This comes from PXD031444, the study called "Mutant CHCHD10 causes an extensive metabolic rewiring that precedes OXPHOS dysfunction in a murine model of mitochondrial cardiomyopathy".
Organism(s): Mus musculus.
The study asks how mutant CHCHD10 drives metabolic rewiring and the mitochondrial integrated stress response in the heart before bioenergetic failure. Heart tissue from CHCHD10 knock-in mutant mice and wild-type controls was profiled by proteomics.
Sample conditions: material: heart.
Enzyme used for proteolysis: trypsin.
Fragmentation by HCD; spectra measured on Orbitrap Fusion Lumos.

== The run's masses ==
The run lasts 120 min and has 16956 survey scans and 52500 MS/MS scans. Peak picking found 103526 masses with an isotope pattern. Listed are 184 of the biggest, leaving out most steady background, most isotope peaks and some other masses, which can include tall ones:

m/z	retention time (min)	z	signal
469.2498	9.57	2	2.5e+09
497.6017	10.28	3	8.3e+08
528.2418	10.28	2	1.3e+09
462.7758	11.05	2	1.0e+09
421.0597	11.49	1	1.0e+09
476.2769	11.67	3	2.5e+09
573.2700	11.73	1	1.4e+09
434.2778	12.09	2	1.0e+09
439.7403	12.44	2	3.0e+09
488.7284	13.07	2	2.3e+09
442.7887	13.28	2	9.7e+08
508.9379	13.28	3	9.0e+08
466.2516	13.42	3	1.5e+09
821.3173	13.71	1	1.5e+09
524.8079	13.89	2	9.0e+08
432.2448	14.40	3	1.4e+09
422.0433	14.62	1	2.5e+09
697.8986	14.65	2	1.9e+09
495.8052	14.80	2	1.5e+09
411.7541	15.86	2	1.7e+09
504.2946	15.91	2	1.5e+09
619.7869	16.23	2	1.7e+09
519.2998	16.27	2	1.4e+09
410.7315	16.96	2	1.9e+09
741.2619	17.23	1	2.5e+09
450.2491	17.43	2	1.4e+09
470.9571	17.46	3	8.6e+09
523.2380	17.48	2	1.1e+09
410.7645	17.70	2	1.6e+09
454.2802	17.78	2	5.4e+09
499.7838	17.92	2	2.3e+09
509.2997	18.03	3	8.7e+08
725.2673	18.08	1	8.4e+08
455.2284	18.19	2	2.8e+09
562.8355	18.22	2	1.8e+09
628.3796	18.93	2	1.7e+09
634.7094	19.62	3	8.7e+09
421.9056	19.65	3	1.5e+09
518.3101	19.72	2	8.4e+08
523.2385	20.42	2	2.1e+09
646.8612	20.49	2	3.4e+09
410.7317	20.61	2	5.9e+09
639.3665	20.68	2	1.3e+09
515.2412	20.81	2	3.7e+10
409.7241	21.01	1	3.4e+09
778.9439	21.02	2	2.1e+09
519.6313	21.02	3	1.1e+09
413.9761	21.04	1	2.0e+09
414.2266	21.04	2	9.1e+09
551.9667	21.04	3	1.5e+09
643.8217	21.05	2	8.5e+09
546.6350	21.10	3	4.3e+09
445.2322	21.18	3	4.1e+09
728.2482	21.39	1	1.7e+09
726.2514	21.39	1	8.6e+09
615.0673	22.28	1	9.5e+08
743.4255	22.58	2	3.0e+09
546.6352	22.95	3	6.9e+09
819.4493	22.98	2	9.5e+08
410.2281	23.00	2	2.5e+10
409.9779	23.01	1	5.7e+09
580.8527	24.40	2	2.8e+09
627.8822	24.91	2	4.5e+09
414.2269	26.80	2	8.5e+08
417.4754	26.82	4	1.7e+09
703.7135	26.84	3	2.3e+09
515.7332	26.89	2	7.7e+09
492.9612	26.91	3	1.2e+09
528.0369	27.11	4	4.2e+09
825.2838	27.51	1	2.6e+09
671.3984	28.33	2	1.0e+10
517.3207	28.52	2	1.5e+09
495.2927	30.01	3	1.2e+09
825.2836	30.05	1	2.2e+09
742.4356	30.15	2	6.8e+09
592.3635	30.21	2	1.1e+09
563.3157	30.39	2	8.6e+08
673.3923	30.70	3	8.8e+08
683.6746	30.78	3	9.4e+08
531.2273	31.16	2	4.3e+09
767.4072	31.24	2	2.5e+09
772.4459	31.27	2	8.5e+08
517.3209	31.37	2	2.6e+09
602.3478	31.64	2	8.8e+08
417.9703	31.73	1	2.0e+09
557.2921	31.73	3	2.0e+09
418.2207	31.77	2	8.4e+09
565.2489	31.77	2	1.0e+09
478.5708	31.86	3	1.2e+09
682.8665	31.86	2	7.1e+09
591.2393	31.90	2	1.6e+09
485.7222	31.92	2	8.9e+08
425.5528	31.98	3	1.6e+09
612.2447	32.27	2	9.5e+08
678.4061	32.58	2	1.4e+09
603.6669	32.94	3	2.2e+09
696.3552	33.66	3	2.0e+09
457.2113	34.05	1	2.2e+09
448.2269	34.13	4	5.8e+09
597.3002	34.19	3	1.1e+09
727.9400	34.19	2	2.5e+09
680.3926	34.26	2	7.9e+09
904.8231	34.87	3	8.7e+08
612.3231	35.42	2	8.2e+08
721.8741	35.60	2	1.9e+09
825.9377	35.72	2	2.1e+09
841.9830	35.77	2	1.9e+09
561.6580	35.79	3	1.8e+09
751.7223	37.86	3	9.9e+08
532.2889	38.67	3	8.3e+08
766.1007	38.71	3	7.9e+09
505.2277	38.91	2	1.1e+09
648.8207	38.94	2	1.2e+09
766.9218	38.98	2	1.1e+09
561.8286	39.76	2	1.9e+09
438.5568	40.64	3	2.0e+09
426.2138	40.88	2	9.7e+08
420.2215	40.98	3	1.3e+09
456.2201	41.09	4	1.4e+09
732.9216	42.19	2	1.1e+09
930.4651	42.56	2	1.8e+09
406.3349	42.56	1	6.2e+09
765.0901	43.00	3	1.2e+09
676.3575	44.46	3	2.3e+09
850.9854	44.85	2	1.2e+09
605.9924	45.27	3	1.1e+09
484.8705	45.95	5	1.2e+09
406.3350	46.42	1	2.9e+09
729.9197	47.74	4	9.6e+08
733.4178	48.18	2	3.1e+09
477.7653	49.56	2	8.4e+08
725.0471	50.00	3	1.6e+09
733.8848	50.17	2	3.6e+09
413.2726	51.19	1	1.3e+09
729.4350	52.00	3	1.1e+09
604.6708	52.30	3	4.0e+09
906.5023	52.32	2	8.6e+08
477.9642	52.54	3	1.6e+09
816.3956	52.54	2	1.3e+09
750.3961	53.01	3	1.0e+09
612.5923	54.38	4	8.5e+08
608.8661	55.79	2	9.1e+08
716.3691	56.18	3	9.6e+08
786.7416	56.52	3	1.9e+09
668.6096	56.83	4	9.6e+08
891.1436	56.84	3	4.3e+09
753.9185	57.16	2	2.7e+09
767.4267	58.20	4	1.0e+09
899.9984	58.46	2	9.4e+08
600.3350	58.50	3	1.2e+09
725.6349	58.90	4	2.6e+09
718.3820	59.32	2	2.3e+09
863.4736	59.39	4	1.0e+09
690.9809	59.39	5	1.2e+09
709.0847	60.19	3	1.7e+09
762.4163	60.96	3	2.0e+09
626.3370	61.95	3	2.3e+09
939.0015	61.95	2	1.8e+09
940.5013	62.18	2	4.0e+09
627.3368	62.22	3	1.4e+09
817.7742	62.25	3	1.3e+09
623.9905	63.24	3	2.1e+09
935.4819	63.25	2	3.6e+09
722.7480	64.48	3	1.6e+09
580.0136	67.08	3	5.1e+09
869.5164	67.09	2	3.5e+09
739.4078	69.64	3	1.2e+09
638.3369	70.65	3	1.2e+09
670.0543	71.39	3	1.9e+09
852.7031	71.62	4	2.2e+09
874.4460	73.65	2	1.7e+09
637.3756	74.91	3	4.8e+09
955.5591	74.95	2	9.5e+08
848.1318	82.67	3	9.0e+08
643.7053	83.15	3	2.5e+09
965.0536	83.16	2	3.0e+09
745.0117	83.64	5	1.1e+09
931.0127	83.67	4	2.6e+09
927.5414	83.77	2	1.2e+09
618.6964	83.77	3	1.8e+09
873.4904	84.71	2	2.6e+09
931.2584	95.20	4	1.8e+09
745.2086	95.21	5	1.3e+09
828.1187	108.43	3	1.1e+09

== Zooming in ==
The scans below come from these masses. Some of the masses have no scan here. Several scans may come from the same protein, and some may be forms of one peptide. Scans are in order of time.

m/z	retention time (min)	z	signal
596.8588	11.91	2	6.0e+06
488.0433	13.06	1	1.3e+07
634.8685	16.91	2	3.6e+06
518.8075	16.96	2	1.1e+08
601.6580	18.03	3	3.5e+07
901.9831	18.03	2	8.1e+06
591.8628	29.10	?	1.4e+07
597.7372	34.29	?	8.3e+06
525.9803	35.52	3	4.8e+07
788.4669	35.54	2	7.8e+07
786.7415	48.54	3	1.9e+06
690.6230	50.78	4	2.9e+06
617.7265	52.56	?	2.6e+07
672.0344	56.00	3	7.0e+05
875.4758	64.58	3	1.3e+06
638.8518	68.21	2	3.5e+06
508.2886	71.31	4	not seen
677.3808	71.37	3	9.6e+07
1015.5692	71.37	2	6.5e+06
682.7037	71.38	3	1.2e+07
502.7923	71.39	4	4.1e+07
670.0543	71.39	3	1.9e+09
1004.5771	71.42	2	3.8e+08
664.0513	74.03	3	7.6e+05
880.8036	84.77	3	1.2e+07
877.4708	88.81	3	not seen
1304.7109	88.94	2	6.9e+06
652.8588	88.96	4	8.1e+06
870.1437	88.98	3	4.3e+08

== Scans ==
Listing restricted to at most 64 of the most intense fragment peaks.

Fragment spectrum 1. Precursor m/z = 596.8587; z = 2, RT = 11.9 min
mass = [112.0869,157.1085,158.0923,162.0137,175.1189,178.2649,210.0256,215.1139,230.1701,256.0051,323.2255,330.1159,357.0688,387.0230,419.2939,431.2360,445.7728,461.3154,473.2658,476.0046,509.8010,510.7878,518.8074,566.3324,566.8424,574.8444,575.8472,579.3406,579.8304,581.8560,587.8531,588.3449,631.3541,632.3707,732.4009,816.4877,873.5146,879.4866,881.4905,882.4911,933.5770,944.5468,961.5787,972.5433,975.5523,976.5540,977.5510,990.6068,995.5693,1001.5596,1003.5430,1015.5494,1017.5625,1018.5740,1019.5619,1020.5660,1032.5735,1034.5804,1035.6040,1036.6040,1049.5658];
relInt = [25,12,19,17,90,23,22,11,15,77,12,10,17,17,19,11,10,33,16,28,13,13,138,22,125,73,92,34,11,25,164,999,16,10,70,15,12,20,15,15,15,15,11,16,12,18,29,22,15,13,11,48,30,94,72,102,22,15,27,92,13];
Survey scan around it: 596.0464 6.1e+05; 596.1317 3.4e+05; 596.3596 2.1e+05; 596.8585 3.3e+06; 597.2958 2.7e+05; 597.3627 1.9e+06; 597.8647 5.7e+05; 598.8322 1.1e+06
Ranking:
1) (+304.21)-RTSLAGAGR [firm]
Ion assignments: immonium R-NH3 112.09, y1-H2O+ 157.11, y1-NH3+ 158.09, y1+ 175.12, y2-NH3+ 215.11, y5+ 431.24, b6++ 445.77, b1+ 461.32, b8++ 509.80, precursor-H2O++ 587.85, precursor-NH3++ 588.34, y7+ 631.35, b3-NH3+ 632.37, y8+ 732.40, b5-NH3+ 816.49, b6-NH3+ 873.51, a7+ 933.58, b7-NH3+ 944.55, b7+ 961.58

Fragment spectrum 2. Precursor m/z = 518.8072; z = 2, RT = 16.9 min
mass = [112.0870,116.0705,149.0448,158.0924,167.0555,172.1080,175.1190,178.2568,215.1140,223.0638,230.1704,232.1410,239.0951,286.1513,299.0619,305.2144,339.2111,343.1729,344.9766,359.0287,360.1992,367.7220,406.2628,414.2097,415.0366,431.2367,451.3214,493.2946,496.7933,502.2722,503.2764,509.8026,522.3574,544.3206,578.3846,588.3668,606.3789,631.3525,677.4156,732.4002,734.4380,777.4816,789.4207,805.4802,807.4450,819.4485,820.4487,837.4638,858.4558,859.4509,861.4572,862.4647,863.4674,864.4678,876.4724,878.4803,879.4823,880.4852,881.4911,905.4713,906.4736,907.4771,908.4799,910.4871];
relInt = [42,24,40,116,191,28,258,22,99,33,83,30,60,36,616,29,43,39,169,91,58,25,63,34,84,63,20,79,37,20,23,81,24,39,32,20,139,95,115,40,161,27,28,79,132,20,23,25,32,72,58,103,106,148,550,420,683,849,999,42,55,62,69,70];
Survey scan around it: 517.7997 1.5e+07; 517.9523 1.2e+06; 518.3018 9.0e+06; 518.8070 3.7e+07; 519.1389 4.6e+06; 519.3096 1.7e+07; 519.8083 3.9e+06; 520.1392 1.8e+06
Relative to scan 1, this peptide measures about 156.10 Da lighter. Recurring here: scan 1's y1+, y5+ and y7+. Moved by the same mass: scan 1's b7+ to 805.48 (b6+ here).
Ranking:
1) (+304.21)-TSLAGAGR [firm]
Ion assignments: immonium R-NH3 112.09, y1-NH3+ 158.09, y1+ 175.12, y2-NH3+ 215.11, y2+ 232.14, y3-NH3+ 286.15, tag ion 305.21, y4-NH3+ 343.17, y4+ 360.20, b1+ 406.26, y5-NH3+ 414.21, y5+ 431.24, b2+ 493.29, precursor-H2O++ 509.80, y6+ 544.32, a3+ 578.38, b3-H2O+ 588.37, b3+ 606.38, y7+ 631.35, b4+ 677.42, b5+ 734.44, a6+ 777.48, b6+ 805.48

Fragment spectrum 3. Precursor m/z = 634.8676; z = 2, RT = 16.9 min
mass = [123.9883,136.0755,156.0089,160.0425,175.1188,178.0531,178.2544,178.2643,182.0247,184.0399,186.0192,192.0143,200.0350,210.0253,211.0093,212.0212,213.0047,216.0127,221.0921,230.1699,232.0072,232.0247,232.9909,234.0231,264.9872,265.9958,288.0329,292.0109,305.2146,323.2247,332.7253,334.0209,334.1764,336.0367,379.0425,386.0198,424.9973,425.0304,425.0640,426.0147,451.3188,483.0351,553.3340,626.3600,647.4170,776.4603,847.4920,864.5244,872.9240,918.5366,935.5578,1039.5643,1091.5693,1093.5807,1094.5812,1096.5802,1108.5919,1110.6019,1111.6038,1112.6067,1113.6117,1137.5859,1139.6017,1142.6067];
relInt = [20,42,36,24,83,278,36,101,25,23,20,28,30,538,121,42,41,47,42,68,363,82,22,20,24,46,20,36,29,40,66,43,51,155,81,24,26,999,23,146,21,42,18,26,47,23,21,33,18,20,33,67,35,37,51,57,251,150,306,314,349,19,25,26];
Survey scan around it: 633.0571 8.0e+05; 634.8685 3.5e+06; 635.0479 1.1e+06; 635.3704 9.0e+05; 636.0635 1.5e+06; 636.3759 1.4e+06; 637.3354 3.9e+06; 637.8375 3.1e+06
Ranking:
1) YGLAAEGK(+304.21)R [fair]
Ion assignments: immonium Y 136.08, y1+ 175.12, b2+ 221.09, tag ion 305.21, b3+ 334.18, y8++ 553.33, precursor-NH3++ 626.36, y3-NH3+ 647.42, y4-NH3+ 776.46, y5-NH3+ 847.49, y5+ 864.52, y6-NH3+ 918.54, y6+ 935.56

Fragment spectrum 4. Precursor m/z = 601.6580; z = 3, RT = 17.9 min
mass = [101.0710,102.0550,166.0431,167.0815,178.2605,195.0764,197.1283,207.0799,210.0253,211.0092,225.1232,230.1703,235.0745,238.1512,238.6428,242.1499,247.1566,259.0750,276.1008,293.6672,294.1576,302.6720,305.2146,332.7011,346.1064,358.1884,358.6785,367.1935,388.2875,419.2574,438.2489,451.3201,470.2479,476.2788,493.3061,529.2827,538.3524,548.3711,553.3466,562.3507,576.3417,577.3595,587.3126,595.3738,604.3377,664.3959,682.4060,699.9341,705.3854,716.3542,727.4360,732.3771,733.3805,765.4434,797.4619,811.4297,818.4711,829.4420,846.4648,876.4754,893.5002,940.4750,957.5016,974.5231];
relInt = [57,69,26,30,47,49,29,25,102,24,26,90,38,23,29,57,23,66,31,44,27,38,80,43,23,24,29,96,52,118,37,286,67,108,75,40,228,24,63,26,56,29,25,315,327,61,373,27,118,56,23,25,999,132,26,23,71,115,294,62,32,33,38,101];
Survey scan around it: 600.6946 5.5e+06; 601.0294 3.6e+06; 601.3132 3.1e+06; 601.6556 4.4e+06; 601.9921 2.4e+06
Ranking:
1) (+304.21)-NGQEIQM(+15.99)SGSK(+304.21) [firm]
Ion assignments: immonium Q 101.07, immonium E 102.06, internal-M(+15.99)S-CO 207.08, internal-M(+15.99)S 235.07, internal-IQ 242.15, internal-QM(+15.99) 276.10, tag ion 305.21, y4-H2O++ 332.70, b1+ 419.26, y1+ 451.32, y6-H2O++ 470.25, b2+ 476.28, y2+ 538.35, a3+ 576.34, y3-H2O+ 577.36, b3-NH3+ 587.31, y3+ 595.37, b3+ 604.34, y4-H2O+ 664.40, y4+ 682.41, a4+ 705.39, b4-NH3+ 716.35, b4+ 733.38, y5-CH4SO+ 765.44, y5-H2O+ 811.43, a5+ 818.47, y5+ 829.44, b5+ 846.46, y6-CH4SO+ 893.50, y6-NH3+ 940.48, y6+ 957.50, b6+ 974.52

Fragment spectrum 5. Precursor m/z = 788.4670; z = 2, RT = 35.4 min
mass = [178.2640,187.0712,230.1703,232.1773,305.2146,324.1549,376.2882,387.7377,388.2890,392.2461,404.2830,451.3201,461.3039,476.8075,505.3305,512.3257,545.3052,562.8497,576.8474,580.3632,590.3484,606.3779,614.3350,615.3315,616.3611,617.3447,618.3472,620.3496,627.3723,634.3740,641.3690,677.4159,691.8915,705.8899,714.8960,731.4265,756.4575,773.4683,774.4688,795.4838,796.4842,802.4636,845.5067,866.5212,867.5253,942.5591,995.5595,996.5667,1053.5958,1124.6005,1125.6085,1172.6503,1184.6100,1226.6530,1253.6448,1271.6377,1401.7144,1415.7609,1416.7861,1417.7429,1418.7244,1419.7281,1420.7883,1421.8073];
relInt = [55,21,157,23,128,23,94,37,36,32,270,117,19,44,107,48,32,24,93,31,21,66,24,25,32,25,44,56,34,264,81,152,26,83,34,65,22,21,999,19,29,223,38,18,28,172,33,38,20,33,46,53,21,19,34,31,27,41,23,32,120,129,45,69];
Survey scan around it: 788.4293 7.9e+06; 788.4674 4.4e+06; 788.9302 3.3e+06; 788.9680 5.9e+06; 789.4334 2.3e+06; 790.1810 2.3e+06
Ranking:
1) (+304.21)-VTEPAPPEK(+304.21) [firm]
Ion assignments: tag ion 305.21, internal-PPE 324.15, a1+ 376.29, y4++ 387.74, b1+ 404.28, y1+ 451.32, b2+ 505.33, y2+ 580.36, a3+ 606.38, b3-H2O+ 616.36, b3+ 634.37, y3+ 677.42, b4+ 731.43, y4-H2O+ 756.46, y4+ 774.47, b5+ 802.46, y5+ 845.51, y6+ 942.56, b7+ 996.57, y7-H2O+ 1053.60, b8+ 1125.61, y8+ 1172.65

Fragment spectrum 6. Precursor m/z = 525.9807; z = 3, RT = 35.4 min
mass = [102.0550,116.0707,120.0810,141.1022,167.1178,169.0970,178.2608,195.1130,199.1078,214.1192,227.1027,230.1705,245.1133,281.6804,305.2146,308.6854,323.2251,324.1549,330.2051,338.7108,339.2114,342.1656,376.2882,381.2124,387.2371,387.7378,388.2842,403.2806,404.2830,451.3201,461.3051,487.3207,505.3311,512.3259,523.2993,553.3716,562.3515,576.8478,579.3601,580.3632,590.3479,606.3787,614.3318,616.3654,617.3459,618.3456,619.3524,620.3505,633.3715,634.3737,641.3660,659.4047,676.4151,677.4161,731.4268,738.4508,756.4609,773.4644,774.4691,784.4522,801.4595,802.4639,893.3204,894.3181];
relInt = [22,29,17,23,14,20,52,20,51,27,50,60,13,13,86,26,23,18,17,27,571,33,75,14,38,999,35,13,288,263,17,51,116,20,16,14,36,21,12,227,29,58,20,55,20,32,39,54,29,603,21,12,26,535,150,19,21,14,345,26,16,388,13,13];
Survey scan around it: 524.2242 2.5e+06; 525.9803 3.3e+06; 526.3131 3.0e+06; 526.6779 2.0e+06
Same neutral mass as scan 5, at another charge and at about the same time. The peaks in common include scan 5's b3+, b4+, b5+, y1+, y2+, y3+, y4+ and y4++.
Ranking:
1) (+304.21)-VTEPAPPEK(+304.21) [firm]
Ion assignments: immonium E 102.06, internal-PA-CO 141.10, internal-PP-CO 167.12, internal-PA 169.10, internal-PP 195.11, internal-EP-CO 199.11, internal-EP 227.10, y2-H2O++ 281.68, tag ion 305.21, internal-PPE 324.15, y3-H2O++ 330.21, y3++ 339.21, a1+ 376.29, y4++ 387.74, b1+ 404.28, y1+ 451.32, b2-H2O+ 487.32, b2+ 505.33, y2-H2O+ 562.35, y2+ 580.36, a3+ 606.38, b3-H2O+ 616.37, b3+ 634.37, y3-H2O+ 659.40, y3+ 677.42, b4+ 731.43, y4-H2O+ 756.46, y4+ 774.47, b5-H2O+ 784.45, b5+ 802.46

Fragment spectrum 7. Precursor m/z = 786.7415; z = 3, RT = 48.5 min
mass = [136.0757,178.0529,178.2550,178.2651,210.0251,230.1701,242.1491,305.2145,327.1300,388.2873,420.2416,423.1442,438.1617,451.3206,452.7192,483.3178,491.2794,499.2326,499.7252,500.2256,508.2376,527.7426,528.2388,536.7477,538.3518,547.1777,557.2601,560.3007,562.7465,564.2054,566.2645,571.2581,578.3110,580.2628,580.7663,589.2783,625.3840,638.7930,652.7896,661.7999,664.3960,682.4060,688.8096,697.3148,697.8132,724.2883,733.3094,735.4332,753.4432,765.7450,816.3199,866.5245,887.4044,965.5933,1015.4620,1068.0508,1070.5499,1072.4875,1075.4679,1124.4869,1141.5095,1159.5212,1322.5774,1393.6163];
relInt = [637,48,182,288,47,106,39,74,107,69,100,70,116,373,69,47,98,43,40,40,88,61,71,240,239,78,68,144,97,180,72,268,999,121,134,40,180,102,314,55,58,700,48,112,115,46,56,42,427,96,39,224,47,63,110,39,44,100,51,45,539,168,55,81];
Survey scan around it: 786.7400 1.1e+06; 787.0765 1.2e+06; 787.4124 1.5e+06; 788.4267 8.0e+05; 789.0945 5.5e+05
Ranking:
1) (+304.21)-DASPD(-18.01)DQGSYAVIAGSSK(+304.21) [tentative]
2) (+304.21)-DASPDD(-18.01)QGSYAVIAGSSK(+304.21) [tentative]
Too few site-determining ions to place the modification firmly.
Ion assignments for the leading candidate: immonium Y 136.08, internal-IAG 242.15, tag ion 305.21, b1+ 420.24, internal-PD(-18.01)DQ 438.16, y1+ 451.32, b2+ 491.28, y2+ 538.35, b3-H2O+ 560.30, b3+ 578.31, y3+ 625.38, y4-H2O+ 664.40, y4+ 682.41, y5-H2O+ 735.43, y5+ 753.44, y6+ 866.52, b6+ 887.40, y7+ 965.59, b7+ 1015.46, b8+ 1072.49, b9-H2O+ 1141.51, b9+ 1159.52, b10+ 1322.58, b11+ 1393.62

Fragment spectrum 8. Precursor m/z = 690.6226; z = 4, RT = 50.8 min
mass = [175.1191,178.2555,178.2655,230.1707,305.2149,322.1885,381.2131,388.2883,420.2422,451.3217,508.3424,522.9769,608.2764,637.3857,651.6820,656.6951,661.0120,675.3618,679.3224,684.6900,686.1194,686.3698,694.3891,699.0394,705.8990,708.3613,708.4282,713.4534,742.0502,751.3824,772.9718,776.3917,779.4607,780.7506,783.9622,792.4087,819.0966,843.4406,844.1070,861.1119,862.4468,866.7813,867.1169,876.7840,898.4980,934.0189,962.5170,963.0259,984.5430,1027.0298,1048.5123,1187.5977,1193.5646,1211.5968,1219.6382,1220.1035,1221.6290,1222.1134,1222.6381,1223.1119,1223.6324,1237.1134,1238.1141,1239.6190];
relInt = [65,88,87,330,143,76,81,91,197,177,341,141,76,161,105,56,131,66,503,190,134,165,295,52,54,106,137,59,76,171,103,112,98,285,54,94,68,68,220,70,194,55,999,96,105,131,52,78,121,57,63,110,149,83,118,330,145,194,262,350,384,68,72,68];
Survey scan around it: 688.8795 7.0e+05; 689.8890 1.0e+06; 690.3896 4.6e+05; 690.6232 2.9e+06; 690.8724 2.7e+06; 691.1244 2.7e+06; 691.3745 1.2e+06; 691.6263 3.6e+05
Ranking: not identified

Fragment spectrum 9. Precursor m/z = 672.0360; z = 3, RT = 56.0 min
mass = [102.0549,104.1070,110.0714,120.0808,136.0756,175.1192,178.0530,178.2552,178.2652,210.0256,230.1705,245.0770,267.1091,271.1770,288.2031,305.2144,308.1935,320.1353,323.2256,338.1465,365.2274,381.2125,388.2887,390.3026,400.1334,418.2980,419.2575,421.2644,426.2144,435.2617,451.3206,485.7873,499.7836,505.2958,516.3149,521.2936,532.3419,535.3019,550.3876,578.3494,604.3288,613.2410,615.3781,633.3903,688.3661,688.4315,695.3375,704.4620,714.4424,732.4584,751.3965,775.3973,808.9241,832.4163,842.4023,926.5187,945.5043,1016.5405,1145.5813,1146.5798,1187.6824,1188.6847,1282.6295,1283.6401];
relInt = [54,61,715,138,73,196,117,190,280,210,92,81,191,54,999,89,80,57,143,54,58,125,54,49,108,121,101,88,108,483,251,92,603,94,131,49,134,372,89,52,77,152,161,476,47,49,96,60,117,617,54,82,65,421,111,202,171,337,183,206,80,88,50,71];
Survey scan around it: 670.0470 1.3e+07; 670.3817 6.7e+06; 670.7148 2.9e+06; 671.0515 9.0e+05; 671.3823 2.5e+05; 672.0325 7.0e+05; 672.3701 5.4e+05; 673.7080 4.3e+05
Ranking:
1) (+304.21)-NLTVHEAIGSGDLDLR [firm]
Ion assignments: immonium E 102.05, immonium H 110.07, y1+ 175.12, internal-HE 267.11, y2-NH3+ 271.18, y2+ 288.20, tag ion 305.21, internal-HEA-H2O 320.14, internal-HEA 338.15, b1+ 419.26, b5++ 435.26, b6++ 499.78, y4+ 516.31, b2+ 532.34, b7++ 535.30, b3-H2O+ 615.38, b3+ 633.39, y6+ 688.37, a4+ 704.46, b4-H2O+ 714.44, b4+ 732.46, y7+ 775.40, y8+ 832.42, y9+ 945.50, y10+ 1016.54, y11+ 1145.58, y11+ isotope 1146.58, y12+ 1282.63, y12+ isotope 1283.64

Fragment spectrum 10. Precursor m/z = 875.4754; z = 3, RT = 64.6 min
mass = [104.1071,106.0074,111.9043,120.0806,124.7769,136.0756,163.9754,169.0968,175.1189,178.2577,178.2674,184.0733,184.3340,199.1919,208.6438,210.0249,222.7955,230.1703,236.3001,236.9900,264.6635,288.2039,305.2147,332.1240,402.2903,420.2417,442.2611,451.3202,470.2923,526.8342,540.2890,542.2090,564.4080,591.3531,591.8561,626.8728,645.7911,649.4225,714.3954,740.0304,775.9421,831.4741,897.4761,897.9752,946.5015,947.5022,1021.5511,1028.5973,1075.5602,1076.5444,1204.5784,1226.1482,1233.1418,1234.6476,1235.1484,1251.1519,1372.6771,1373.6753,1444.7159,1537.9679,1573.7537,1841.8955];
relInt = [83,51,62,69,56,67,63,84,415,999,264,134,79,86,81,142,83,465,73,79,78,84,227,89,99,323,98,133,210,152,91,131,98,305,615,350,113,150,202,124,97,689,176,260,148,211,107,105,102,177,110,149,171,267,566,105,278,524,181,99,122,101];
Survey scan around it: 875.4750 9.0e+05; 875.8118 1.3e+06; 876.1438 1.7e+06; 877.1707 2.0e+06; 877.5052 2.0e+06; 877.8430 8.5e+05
Ranking:
1) (+304.21)-DSK(+304.21)LEAPAEEDVW(+15.99)EILR [fair]
Ion assignments: y1+ 175.12, y2+ 288.20, tag ion 305.21, b1+ 420.24, b3++ 470.29, b4++ 526.83, internal-PAEED 542.21, b5++ 591.35, b6++ 626.87, y5-H2O+ 714.40, y6+ 831.47, b11++ 897.48, b11++ isotope 897.98, y7+ 946.50, y9+ 1204.58, y11+ 1372.68

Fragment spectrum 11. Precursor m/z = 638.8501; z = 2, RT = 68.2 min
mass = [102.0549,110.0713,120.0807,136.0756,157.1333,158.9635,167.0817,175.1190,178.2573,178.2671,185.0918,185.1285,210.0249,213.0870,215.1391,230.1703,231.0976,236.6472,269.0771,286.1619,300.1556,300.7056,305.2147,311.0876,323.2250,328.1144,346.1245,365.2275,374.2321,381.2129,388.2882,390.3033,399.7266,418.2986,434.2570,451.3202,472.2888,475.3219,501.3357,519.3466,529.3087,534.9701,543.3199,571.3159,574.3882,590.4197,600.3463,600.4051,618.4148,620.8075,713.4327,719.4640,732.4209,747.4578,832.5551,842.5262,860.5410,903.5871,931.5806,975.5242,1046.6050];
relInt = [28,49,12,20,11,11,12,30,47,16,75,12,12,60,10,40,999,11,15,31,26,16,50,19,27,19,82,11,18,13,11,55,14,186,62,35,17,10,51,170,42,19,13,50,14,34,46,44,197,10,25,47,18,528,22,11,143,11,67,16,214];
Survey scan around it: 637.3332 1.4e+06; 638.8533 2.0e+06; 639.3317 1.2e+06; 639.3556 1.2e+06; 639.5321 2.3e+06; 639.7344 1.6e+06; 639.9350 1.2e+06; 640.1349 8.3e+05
Ranking:
1) (+304.21)-LTVELADPD [firm]
Ion assignments: immonium E 102.05, internal-LA-CO 157.13, internal-LA 185.13, y2-H2O+ 213.09, y2+ 231.10, internal-LAD 300.16, tag ion 305.21, y3-H2O+ 328.11, y3+ 346.12, a1+ 390.30, b1+ 418.30, b2-H2O+ 501.34, b2+ 519.35, a3+ 590.42, b3-H2O+ 600.41, b3+ 618.41, a4+ 719.46, b4+ 747.46, b5-H2O+ 842.53, b5+ 860.54, a6+ 903.59, b6+ 931.58, b7+ 1046.61

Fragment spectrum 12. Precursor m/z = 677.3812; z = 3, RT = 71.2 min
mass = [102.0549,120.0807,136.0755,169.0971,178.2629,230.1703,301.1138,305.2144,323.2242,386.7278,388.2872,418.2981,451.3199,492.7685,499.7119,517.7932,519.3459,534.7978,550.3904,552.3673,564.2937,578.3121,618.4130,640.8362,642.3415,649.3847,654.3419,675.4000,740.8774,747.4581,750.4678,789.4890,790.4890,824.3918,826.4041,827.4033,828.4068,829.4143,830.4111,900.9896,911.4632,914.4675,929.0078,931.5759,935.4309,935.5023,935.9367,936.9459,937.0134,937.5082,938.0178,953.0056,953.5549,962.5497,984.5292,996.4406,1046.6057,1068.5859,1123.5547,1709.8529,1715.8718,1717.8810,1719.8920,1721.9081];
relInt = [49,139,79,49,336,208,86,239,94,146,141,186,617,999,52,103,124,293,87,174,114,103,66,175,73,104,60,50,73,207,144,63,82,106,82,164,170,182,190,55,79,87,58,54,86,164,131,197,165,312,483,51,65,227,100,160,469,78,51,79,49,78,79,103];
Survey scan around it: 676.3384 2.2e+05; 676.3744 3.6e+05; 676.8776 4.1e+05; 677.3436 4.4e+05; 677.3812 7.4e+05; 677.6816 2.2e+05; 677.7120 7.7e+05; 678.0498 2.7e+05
Against scan 11, the neutral mass is about 753.44 Da heavier. Recurring here: scan 11's b1+, b2+, b3+, b4+, b6+ and b7+. Moved by the same mass: that scan's y2+ to 984.53 (y6+ here).
Ranking:
1) (+304.21)-LTVELADPDAEVK(+304.21) + a sodium ion in place of a proton (+21.982 Da) (site open) [good]
Ion assignments: immonium E 102.05, tag ion 305.21, b1+ 418.30, y1+ 451.32, y6++ 492.77, b2+ 519.35, y2+ 550.39, b3+ 618.41, y9++ 642.34, b4+ 747.46, y4+ 750.47, b6+ 931.58, y6+ 984.53, b7+ 1046.61

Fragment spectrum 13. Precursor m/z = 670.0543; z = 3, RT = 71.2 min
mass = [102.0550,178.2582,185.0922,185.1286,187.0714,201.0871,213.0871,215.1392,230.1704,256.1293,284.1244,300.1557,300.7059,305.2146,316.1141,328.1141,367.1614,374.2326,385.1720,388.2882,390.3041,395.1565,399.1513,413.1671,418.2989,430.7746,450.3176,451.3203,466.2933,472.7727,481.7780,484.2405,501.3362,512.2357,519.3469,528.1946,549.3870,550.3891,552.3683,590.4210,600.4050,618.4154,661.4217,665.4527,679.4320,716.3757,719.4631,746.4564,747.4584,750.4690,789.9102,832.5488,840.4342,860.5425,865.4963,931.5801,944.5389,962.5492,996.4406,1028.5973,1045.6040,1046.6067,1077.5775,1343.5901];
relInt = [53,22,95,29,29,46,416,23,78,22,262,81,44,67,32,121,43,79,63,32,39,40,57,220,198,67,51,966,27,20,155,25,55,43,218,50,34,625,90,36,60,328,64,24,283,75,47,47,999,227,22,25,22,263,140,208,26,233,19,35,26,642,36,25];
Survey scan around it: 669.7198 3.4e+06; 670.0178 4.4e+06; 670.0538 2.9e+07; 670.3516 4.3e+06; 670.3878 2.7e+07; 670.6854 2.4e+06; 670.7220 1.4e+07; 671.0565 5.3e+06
Relative to scan 12, this peptide measures about 21.98 Da lighter. The peaks in common include that scan's b2+, b3+, b4+, b6+, b7+, y1+, y2+ and y4+. Shifted by that mass, divided by the ion's charge: that scan's y6+ to 962.55, y6++ to 481.78.
Ranking:
1) (+304.21)-LTVELADPDAEVK(+304.21) [firm]
Ion assignments: immonium E 102.06, internal-DP-CO 185.09, internal-LA 185.13, internal-AD 187.07, internal-AE 201.09, internal-DP 213.09, internal-ADP 284.12, internal-LAD 300.16, tag ion 305.21, internal-DAE 316.11, internal-DPD 328.11, a1+ 390.30, internal-ADPD 399.15, internal-PDAE 413.17, b1+ 418.30, y1+ 451.32, y6-H2O++ 472.77, y6++ 481.78, b2-H2O+ 501.34, internal-PDAEV 512.24, b2+ 519.35, y2+ 550.39, a3+ 590.42, b3-H2O+ 600.41, b3+ 618.42, y3-H2O+ 661.42, y3+ 679.43, a4+ 719.46, b4+ 747.46, y4+ 750.47, a5+ 832.55, b5+ 860.54, y5+ 865.50, b6+ 931.58, y6-H2O+ 944.54, y6+ 962.55, b7-H2O+ 1028.60, b7+ 1046.61, y7+ 1077.58

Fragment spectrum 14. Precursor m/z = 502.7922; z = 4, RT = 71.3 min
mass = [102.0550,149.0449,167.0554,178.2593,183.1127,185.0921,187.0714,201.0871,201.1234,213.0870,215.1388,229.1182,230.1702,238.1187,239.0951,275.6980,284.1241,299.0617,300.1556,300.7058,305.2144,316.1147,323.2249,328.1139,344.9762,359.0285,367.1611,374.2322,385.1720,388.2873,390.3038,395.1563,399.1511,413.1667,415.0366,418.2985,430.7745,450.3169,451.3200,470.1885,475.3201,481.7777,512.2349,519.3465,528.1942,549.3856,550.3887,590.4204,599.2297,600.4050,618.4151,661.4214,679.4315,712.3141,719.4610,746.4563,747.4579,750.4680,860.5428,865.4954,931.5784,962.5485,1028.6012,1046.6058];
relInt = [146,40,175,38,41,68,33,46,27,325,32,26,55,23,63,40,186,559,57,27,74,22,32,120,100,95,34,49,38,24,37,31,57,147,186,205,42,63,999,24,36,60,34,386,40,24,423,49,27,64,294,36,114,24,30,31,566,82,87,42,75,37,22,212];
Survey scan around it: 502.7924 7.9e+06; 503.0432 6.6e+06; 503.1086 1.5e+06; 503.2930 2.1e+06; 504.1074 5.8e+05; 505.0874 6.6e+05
The same neutral mass as scan 13, at another charge and at about the same time. Recurring here: that scan's b7+, y1+, y2+, y3+, y4+, y5+, y6+ and y6++.
Ranking:
1) (+304.21)-LTVELADPDAEVK(+304.21) [firm]
Ion assignments: immonium E 102.06, internal-TV-H2O 183.11, internal-DP-CO 185.09, internal-AD 187.07, internal-AE 201.09, internal-TV 201.12, internal-DP 213.09, internal-VE 229.12, y2++ 275.70, internal-ADP 284.12, internal-LAD 300.16, tag ion 305.21, internal-DAE 316.11, internal-DPD 328.11, a1+ 390.30, internal-ADPD 399.15, internal-PDAE 413.17, b1+ 418.30, y1+ 451.32, y6++ 481.78, internal-PDAEV 512.23, b2+ 519.35, y2+ 550.39, a3+ 590.42, b3-H2O+ 600.41, b3+ 618.42, y3-H2O+ 661.42, y3+ 679.43, a4+ 719.46, b4+ 747.46, y4+ 750.47, b5+ 860.54, y5+ 865.50, b6+ 931.58, y6+ 962.55, b7-H2O+ 1028.60, b7+ 1046.61

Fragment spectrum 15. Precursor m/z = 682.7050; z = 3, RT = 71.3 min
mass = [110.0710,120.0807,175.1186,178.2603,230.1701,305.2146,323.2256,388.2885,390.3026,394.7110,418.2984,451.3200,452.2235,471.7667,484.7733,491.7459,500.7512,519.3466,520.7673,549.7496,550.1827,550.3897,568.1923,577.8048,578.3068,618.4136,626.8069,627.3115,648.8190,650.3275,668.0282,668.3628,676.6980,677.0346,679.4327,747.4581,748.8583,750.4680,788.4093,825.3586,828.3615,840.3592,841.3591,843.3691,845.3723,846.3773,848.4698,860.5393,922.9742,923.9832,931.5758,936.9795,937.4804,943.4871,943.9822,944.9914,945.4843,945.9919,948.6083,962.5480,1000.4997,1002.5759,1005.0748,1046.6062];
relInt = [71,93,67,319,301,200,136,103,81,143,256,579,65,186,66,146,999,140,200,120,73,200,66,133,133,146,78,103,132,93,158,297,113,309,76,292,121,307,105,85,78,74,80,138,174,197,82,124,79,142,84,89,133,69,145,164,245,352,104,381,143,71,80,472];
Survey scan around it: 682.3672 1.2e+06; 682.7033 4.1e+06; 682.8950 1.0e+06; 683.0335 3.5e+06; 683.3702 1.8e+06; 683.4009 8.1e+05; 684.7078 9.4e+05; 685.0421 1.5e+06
Against scan 13, this peptide measures about 37.95 Da heavier. Shared peaks include scan 13's b4+, b5+, b6+, b7+, y1+, y2+, y3+ and y4+. Moved by the same mass, divided by the ion's charge: scan 13's y6+ to 1000.50, y6++ to 500.75.
Ranking:
1) (+304.21)-LTVELADPDAEVK(+304.21), carrying a calcium ion in place of two protons (+37.947 Da) at an undetermined site [good]
Ion assignments: tag ion 305.21, a1+ 390.30, b1+ 418.30, y1+ 451.32, y5++ 452.22, y6-H2O++ 491.75, y6++ 500.75, b2+ 519.35, y7-NH3++ 549.75, internal-PD(+37.95)AEV 550.18, y2+ 550.39, b3+ 618.41, y9++ 650.33, precursor-H2O+++ 676.70, precursor-NH3+++ 677.03, y3+ 679.43, b4+ 747.46, y4+ 750.47, b5+ 860.54, b6+ 931.58, y6+ 1000.50, b7+ 1046.61

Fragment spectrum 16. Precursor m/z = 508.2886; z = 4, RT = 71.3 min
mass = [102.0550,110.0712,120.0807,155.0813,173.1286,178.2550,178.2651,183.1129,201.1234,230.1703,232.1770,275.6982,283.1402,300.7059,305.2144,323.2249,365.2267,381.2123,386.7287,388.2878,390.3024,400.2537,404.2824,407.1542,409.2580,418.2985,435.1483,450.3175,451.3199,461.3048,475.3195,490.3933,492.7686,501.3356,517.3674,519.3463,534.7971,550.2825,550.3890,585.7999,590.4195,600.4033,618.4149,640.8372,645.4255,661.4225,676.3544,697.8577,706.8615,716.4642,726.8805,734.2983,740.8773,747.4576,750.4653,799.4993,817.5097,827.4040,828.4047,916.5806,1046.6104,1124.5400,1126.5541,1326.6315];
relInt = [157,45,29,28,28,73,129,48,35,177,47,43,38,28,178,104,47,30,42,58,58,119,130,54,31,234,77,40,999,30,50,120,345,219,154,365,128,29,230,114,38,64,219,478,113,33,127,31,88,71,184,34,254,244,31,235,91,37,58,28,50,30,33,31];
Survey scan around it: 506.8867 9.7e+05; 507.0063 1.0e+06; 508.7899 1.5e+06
Same neutral mass as scan 12, at another charge and at about the same time. Shared peaks include scan 12's b2+, b3+, b4+, b7+, y1+, y2+, y4+ and y6++.
Ranking:
1) (+304.21)-LTVELADPDAEVK(+304.21), carrying a sodium ion in place of a proton (+21.982 Da) at an undetermined site [good]
Ion assignments: immonium E 102.06, internal-TV-CO 173.13, internal-TV-H2O 183.11, internal-TV 201.12, y2++ 275.70, tag ion 305.21, a1+ 390.30, b1+ 418.30, internal-PD(+21.98)AE 435.15, y1+ 451.32, y6++ 492.77, b2-H2O+ 501.34, b2+ 519.35, y7++ 550.28, y2+ 550.39, y8++ 585.80, a3+ 590.42, b3-H2O+ 600.40, b3+ 618.41, y3-H2O+ 661.42, y10-H2O++ 697.86, y10++ 706.86, b4+ 747.46, y4+ 750.47, b7+ 1046.61

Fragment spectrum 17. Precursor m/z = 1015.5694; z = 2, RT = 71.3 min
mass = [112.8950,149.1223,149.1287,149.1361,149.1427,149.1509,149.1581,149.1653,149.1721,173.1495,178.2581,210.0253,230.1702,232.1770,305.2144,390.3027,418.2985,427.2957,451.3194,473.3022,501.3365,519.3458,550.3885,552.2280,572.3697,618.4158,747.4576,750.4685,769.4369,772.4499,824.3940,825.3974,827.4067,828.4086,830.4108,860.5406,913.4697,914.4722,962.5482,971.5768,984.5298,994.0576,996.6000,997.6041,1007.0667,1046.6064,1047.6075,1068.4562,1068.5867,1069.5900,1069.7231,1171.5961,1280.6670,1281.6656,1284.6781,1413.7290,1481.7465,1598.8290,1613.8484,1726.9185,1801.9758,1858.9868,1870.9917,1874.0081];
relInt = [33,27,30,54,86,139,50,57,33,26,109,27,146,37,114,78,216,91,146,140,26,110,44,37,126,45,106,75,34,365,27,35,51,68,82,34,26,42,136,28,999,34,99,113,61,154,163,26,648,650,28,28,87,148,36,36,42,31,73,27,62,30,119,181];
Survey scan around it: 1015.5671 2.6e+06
The same neutral mass as scan 16, at another charge and at about the same time. Recurring here: that scan's b1+, b2+, b3+, b4+, b7+, y1+, y2+ and y4+.
Ranking:
1) (+304.21)-LTVELADPDAEVK(+304.21) plus a sodium ion in place of a proton (+21.982 Da), site not determined [good]
Ion assignments: tag ion 305.21, a1+ 390.30, b1+ 418.30, y1+ 451.32, b2-H2O+ 501.34, b2+ 519.35, y2+ 550.39, b3+ 618.42, b4+ 747.46, y4+ 750.47, b5+ 860.54, y6+ 984.53, b7+ 1046.61, b7+ isotope 1047.61, b9+ 1280.67

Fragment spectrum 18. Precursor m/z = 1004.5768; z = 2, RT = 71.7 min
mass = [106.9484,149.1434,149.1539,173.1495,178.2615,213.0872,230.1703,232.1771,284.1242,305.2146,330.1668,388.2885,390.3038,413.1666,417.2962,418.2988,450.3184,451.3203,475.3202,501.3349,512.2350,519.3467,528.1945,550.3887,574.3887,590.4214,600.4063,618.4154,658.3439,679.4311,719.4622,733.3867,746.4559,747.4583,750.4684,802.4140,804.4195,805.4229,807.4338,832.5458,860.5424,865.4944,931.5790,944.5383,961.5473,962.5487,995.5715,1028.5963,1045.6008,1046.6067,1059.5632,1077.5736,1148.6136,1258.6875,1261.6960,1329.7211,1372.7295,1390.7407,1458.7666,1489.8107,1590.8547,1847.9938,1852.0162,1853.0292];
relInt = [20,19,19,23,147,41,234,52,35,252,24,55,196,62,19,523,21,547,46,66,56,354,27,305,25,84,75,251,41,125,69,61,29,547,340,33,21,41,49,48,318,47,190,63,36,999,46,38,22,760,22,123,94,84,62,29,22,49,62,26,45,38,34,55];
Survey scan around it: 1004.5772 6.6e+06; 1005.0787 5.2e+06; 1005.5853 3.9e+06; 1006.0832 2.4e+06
The same neutral mass as scan 14, at another charge and at about the same time. Recurring here: scan 14's b6+, b7+, y1+, y2+, y3+, y4+, y5+ and y6+.
Ranking:
1) (+304.21)-LTVELADPDAEVK(+304.21) [firm]
Ion assignments: internal-DP 213.09, internal-ADP 284.12, tag ion 305.21, internal-TVE 330.17, a1+ 390.30, internal-PDAE 413.17, b1+ 418.30, y1+ 451.32, b2-H2O+ 501.33, internal-PDAEV 512.24, b2+ 519.35, y2+ 550.39, a3+ 590.42, b3-H2O+ 600.41, b3+ 618.42, y3+ 679.43, a4+ 719.46, b4+ 747.46, y4+ 750.47, a5+ 832.55, b5+ 860.54, y5+ 865.49, b6+ 931.58, y6-H2O+ 944.54, y6+ 962.55, precursor-H2O++ 995.57, b7-H2O+ 1028.60, b7+ 1046.61, y7-H2O+ 1059.56, y7+ 1077.57, y8+ 1148.61, b9+ 1258.69, y9+ 1261.70, b10+ 1329.72, y10-H2O+ 1372.73, y10+ 1390.74, b11+ 1458.77, y11+ 1489.81, y12+ 1590.85

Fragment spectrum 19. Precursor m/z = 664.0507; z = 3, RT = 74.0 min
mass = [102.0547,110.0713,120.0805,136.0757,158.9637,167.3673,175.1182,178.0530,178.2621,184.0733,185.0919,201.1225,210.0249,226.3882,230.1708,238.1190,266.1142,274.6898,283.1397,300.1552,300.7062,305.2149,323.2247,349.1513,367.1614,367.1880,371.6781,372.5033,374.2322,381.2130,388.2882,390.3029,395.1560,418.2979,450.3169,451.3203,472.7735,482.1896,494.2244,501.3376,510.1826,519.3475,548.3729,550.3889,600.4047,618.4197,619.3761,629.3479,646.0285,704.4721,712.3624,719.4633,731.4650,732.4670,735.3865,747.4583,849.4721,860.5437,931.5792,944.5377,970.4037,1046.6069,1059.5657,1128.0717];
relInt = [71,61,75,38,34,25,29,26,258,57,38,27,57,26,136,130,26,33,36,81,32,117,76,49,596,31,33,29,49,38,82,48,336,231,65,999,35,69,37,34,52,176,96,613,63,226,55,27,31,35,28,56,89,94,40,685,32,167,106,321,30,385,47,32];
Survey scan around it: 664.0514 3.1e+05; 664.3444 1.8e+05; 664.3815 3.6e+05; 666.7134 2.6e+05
Relative to scan 18, this peptide measures about 18.01 Da lighter. The peaks in common include scan 18's b2+, b3+, b4+, b5+, b6+, b7+, y1+ and y2+. Moved by the same mass: that scan's y6+ to 944.54, y7+ to 1059.57.
Ranking:
1) (+304.21)-LTVELADPDAE(-18.01)VK(+304.21) [fair]
2) (+304.21)-LTVELADPD(-18.01)AEVK(+304.21) [speculative]
Too few site-determining ions to place the modification firmly.
Ion assignments for the leading candidate: immonium E 102.05, internal-TV 201.12, internal-LAD 300.16, tag ion 305.21, a1+ 390.30, internal-PDAE(-18.01) 395.16, b1+ 418.30, y1+ 451.32, y6++ 472.77, internal-PDAE(-18.01)V 494.22, b2-H2O+ 501.34, b2+ 519.35, y2+ 550.39, b3-H2O+ 600.40, b3+ 618.42, a4+ 719.46, b4+ 747.46, b5+ 860.54, b6+ 931.58, y6+ 944.54, b7+ 1046.61, y7+ 1059.57

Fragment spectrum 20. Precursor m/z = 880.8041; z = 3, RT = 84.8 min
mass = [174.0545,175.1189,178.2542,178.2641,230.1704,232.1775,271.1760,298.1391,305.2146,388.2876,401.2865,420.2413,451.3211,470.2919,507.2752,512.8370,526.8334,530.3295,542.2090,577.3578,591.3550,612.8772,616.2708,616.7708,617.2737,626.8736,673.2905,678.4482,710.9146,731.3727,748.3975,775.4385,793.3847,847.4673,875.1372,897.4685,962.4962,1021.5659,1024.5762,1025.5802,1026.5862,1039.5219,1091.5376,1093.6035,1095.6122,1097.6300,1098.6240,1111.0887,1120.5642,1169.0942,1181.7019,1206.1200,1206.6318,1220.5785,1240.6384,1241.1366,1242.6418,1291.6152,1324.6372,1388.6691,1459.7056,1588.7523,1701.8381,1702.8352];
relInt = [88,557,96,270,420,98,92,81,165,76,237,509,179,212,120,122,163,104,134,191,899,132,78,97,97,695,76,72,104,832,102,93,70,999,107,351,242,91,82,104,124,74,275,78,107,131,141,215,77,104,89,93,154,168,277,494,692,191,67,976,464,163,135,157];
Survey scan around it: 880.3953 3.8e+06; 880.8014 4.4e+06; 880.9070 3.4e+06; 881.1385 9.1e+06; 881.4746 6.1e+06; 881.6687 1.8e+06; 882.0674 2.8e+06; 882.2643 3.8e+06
Ranking:
1) (+304.21)-DSK(+304.21)LEAPAEEDVW(+31.99)EILR [good]
Ion assignments: y1+ 175.12, y2-NH3+ 271.18, internal-EAP 298.14, tag ion 305.21, y3+ 401.29, b1+ 420.24, b3++ 470.29, b2+ 507.28, b4++ 526.83, y4+ 530.33, internal-PAEED 542.21, b5++ 591.36, b6++ 626.87, b8++ 710.91, y5-NH3+ 731.37, y5+ 748.40, b9++ 775.44, y6+ 847.47, precursor-NH3+++ 875.14, b11++ 897.47, y7+ 962.50, y8+ 1091.54, y16++ 1111.09, b14++ 1120.56, b5+ 1181.70, y9+ 1220.58, y10+ 1291.62, y11+ 1388.67, y12+ 1459.71, y13+ 1588.75, y14+ 1701.84, y14+ isotope 1702.84

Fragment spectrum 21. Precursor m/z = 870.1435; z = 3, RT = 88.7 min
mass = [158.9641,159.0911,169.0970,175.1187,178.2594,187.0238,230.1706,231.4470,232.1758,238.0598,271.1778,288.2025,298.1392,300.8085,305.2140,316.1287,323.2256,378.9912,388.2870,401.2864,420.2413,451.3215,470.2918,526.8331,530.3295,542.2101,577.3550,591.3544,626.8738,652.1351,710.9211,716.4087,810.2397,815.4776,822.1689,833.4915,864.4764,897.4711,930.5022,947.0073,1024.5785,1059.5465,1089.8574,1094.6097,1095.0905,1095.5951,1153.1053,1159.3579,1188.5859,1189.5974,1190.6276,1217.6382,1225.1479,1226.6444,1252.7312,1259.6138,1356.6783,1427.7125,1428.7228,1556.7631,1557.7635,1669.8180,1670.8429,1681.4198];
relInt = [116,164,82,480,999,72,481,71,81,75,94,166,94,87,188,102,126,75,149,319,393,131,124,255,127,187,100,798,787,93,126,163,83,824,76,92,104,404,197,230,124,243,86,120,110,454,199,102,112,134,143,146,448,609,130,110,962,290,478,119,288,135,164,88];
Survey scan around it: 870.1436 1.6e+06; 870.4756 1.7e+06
Compared with scan 20, this peptide measures about 31.98 Da lighter. Shared peaks include scan 20's b4++, b5++, b6++, b8++, b11++, y1+, y3+ and y4+. Moved by the same mass: that scan's y5+ to 716.41, y6+ to 815.48, y7+ to 930.50, y8+ to 1059.55, y9+ to 1188.59.
Ranking:
1) (+304.21)-DSK(+304.21)LEAPAEEDVWEILR [firm]
Ion assignments: immonium W 159.09, internal-AP 169.10, y1+ 175.12, y2-NH3+ 271.18, y2+ 288.20, internal-EAP 298.14, tag ion 305.21, internal-WE 316.13, y3+ 401.29, b1+ 420.24, b3++ 470.29, b4++ 526.83, y4+ 530.33, internal-PAEED 542.21, b5++ 591.35, b6++ 626.87, b8++ 710.92, y5+ 716.41, y6+ 815.48, b11++ 897.47, y7+ 930.50, b12++ 947.01, y8+ 1059.55, y16++ 1095.09, y9+ 1188.59, y9+ isotope 1189.60, b6+ 1252.73, y10+ 1259.61, y11+ 1356.68, y12+ 1427.71, y12+ isotope 1428.72, y13+ 1556.76

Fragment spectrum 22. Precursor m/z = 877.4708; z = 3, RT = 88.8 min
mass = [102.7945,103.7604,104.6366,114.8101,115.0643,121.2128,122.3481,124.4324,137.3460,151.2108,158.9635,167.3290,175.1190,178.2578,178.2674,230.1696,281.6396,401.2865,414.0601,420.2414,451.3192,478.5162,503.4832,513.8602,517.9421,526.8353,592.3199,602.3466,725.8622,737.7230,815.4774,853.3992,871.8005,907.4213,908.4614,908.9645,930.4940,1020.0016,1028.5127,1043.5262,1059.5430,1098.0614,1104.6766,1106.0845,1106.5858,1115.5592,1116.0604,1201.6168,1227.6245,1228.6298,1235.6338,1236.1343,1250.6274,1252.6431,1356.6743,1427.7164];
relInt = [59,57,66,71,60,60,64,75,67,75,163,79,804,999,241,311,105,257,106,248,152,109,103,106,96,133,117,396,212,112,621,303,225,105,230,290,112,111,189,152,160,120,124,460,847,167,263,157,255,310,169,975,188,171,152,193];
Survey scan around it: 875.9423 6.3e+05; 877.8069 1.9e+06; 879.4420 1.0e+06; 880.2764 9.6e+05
Against scan 21, the neutral mass is about 21.98 Da heavier. Shared peaks include scan 21's b4++, y1+, y3+, y6+, y7+, y8+, y11+ and y12+. Shifted by that mass, divided by the ion's charge: scan 21's b5++ to 602.35, b11++ to 908.46, y16++ to 1106.08.
Ranking:
1) (+304.21)-DSK(+304.21)LEAPAEEDVWEILR, carrying a sodium ion in place of a proton (+21.982 Da) at an undetermined site [good]
Ion assignments: y1+ 175.12, y3+ 401.29, b1+ 420.24, b4++ 526.84, b5++ 602.35, y16+++ 737.72, y6+ 815.48, precursor-NH3+++ 871.80, b11++ 908.46, b11++ isotope 908.96, y7+ 930.49, y8+ 1059.54, y16++ 1106.08, y16++ isotope 1106.59, b14++ 1115.56, b14++ isotope 1116.06, b16++ 1228.63, y11+ 1356.67, y12+ 1427.72

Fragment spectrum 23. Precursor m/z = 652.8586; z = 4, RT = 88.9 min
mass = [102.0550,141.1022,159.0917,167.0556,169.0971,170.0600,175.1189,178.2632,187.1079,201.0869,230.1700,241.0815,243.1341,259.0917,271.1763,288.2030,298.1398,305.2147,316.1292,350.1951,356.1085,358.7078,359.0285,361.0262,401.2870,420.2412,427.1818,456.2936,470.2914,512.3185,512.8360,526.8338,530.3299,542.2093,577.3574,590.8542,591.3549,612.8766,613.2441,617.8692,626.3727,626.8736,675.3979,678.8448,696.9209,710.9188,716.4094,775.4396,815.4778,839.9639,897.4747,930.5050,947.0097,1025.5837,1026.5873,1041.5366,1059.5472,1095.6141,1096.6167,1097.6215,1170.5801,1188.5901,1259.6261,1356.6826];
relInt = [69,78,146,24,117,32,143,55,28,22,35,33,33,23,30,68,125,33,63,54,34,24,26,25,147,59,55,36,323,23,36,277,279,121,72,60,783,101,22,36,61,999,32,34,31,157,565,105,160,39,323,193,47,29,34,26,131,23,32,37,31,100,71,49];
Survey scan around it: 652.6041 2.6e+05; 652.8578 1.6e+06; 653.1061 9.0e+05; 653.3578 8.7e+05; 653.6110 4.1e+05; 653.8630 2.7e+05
Same neutral mass as scan 21, in a different charge state and at about the same time. The peaks in common include scan 21's y4+, y5+, y6+, y7+, y8+, y9+, y10+ and y11+.
Ranking:
1) (+304.21)-DSK(+304.21)LEAPAEEDVWEILR [firm]
Ion assignments: immonium E 102.06, internal-AP-CO 141.10, immonium W 159.09, internal-AP 169.10, y1+ 175.12, internal-EA 201.09, internal-EE-H2O 241.08, internal-LE 243.13, internal-EE 259.09, y2-NH3+ 271.18, y2+ 288.20, internal-EAP 298.14, tag ion 305.21, internal-WE 316.13, y5-NH3++ 350.20, y5++ 358.71, y3+ 401.29, b1+ 420.24, internal-PAEE 427.18, b3++ 470.29, y4-H2O+ 512.32, b4++ 526.83, y4+ 530.33, internal-PAEED 542.21, b5++ 591.35, b6-H2O++ 617.87, b6++ 626.87, b7++ 675.40, y11++ 678.84, b8++ 710.92, y5+ 716.41, b9++ 775.44, y6+ 815.48, b10++ 839.96, b11++ 897.47, y7+ 930.51, b12++ 947.01, y8-H2O+ 1041.54, y8+ 1059.55, y9-H2O+ 1170.58, y9+ 1188.59, y10+ 1259.63, y11+ 1356.68

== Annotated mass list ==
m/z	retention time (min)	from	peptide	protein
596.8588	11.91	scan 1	(+304.21)-RTSLAGAGR	Mybpc3
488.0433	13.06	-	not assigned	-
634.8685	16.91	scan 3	YGLAAEGK(+304.21)R (uncertain)	Mybpc3, if the peptide is right
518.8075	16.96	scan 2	(+304.21)-TSLAGAGR	Mybpc3
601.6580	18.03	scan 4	(+304.21)-NGQEIQM(+15.99)SGSK(+304.21)	Mybpc3
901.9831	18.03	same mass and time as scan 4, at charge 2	(+304.21)-NGQEIQM(+15.99)SGSK(+304.21)	Mybpc3
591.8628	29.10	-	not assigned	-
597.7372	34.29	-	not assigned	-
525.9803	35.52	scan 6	(+304.21)-VTEPAPPEK(+304.21)	Mybpc3
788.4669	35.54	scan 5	(+304.21)-VTEPAPPEK(+304.21)	Mybpc3
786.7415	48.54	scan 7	(+304.21)-DASPD(-18.01)DQGSYAVIAGSSK(+304.21) (site uncertain)	Mybpc3
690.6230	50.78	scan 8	not assigned	-
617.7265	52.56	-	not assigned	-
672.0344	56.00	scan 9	(+304.21)-NLTVHEAIGSGDLDLR	Mybpc3
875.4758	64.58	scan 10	(+304.21)-DSK(+304.21)LEAPAEEDVW(+15.99)EILR (uncertain)	Mybpc3, if the peptide is right
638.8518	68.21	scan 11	(+304.21)-LTVELADPD	Mybpc3
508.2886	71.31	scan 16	(+304.21)-LTVELADPDAEVK(+304.21) + a sodium ion in place of a proton (+21.982 Da) (site open)	Mybpc3
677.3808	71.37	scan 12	(+304.21)-LTVELADPDAEVK(+304.21) with a sodium ion in place of a proton (+21.982 Da); the site is not settled	Mybpc3
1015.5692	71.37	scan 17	(+304.21)-LTVELADPDAEVK(+304.21), carrying a sodium ion in place of a proton (+21.982 Da) at an undetermined site	Mybpc3
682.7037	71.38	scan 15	(+304.21)-LTVELADPDAEVK(+304.21) and a calcium ion in place of two protons (+37.947 Da), position not fixed by the fragments	Mybpc3
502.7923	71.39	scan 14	(+304.21)-LTVELADPDAEVK(+304.21)	Mybpc3
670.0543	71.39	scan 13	(+304.21)-LTVELADPDAEVK(+304.21)	Mybpc3
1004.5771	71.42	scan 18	(+304.21)-LTVELADPDAEVK(+304.21)	Mybpc3
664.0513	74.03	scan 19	(+304.21)-LTVELADPDAE(-18.01)VK(+304.21) (site uncertain)	Mybpc3
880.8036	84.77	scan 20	(+304.21)-DSK(+304.21)LEAPAEEDVW(+31.99)EILR	Mybpc3
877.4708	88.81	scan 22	(+304.21)-DSK(+304.21)LEAPAEEDVWEILR and a sodium ion in place of a proton (+21.982 Da), position not fixed by the fragments	Mybpc3
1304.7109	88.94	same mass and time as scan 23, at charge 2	(+304.21)-DSK(+304.21)LEAPAEEDVWEILR	Mybpc3
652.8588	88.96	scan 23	(+304.21)-DSK(+304.21)LEAPAEEDVWEILR	Mybpc3
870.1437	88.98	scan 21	(+304.21)-DSK(+304.21)LEAPAEEDVWEILR	Mybpc3

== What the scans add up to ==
- Scans 1, 2, 4, 5, 6, 7, 9, 11, 12, 13, 14, 15, 16, 17, 18, 19, 20, 21, 22 and 23: 9 peptides of Myosin-binding protein C, cardiac-type (Mybpc3, O70468). These scans cover residues 70-87, 94-102, 251-266, 271-279, 306-322, 379-391 and 395-405 of its 1270 residues. Scans 3 and 10 may belong here too.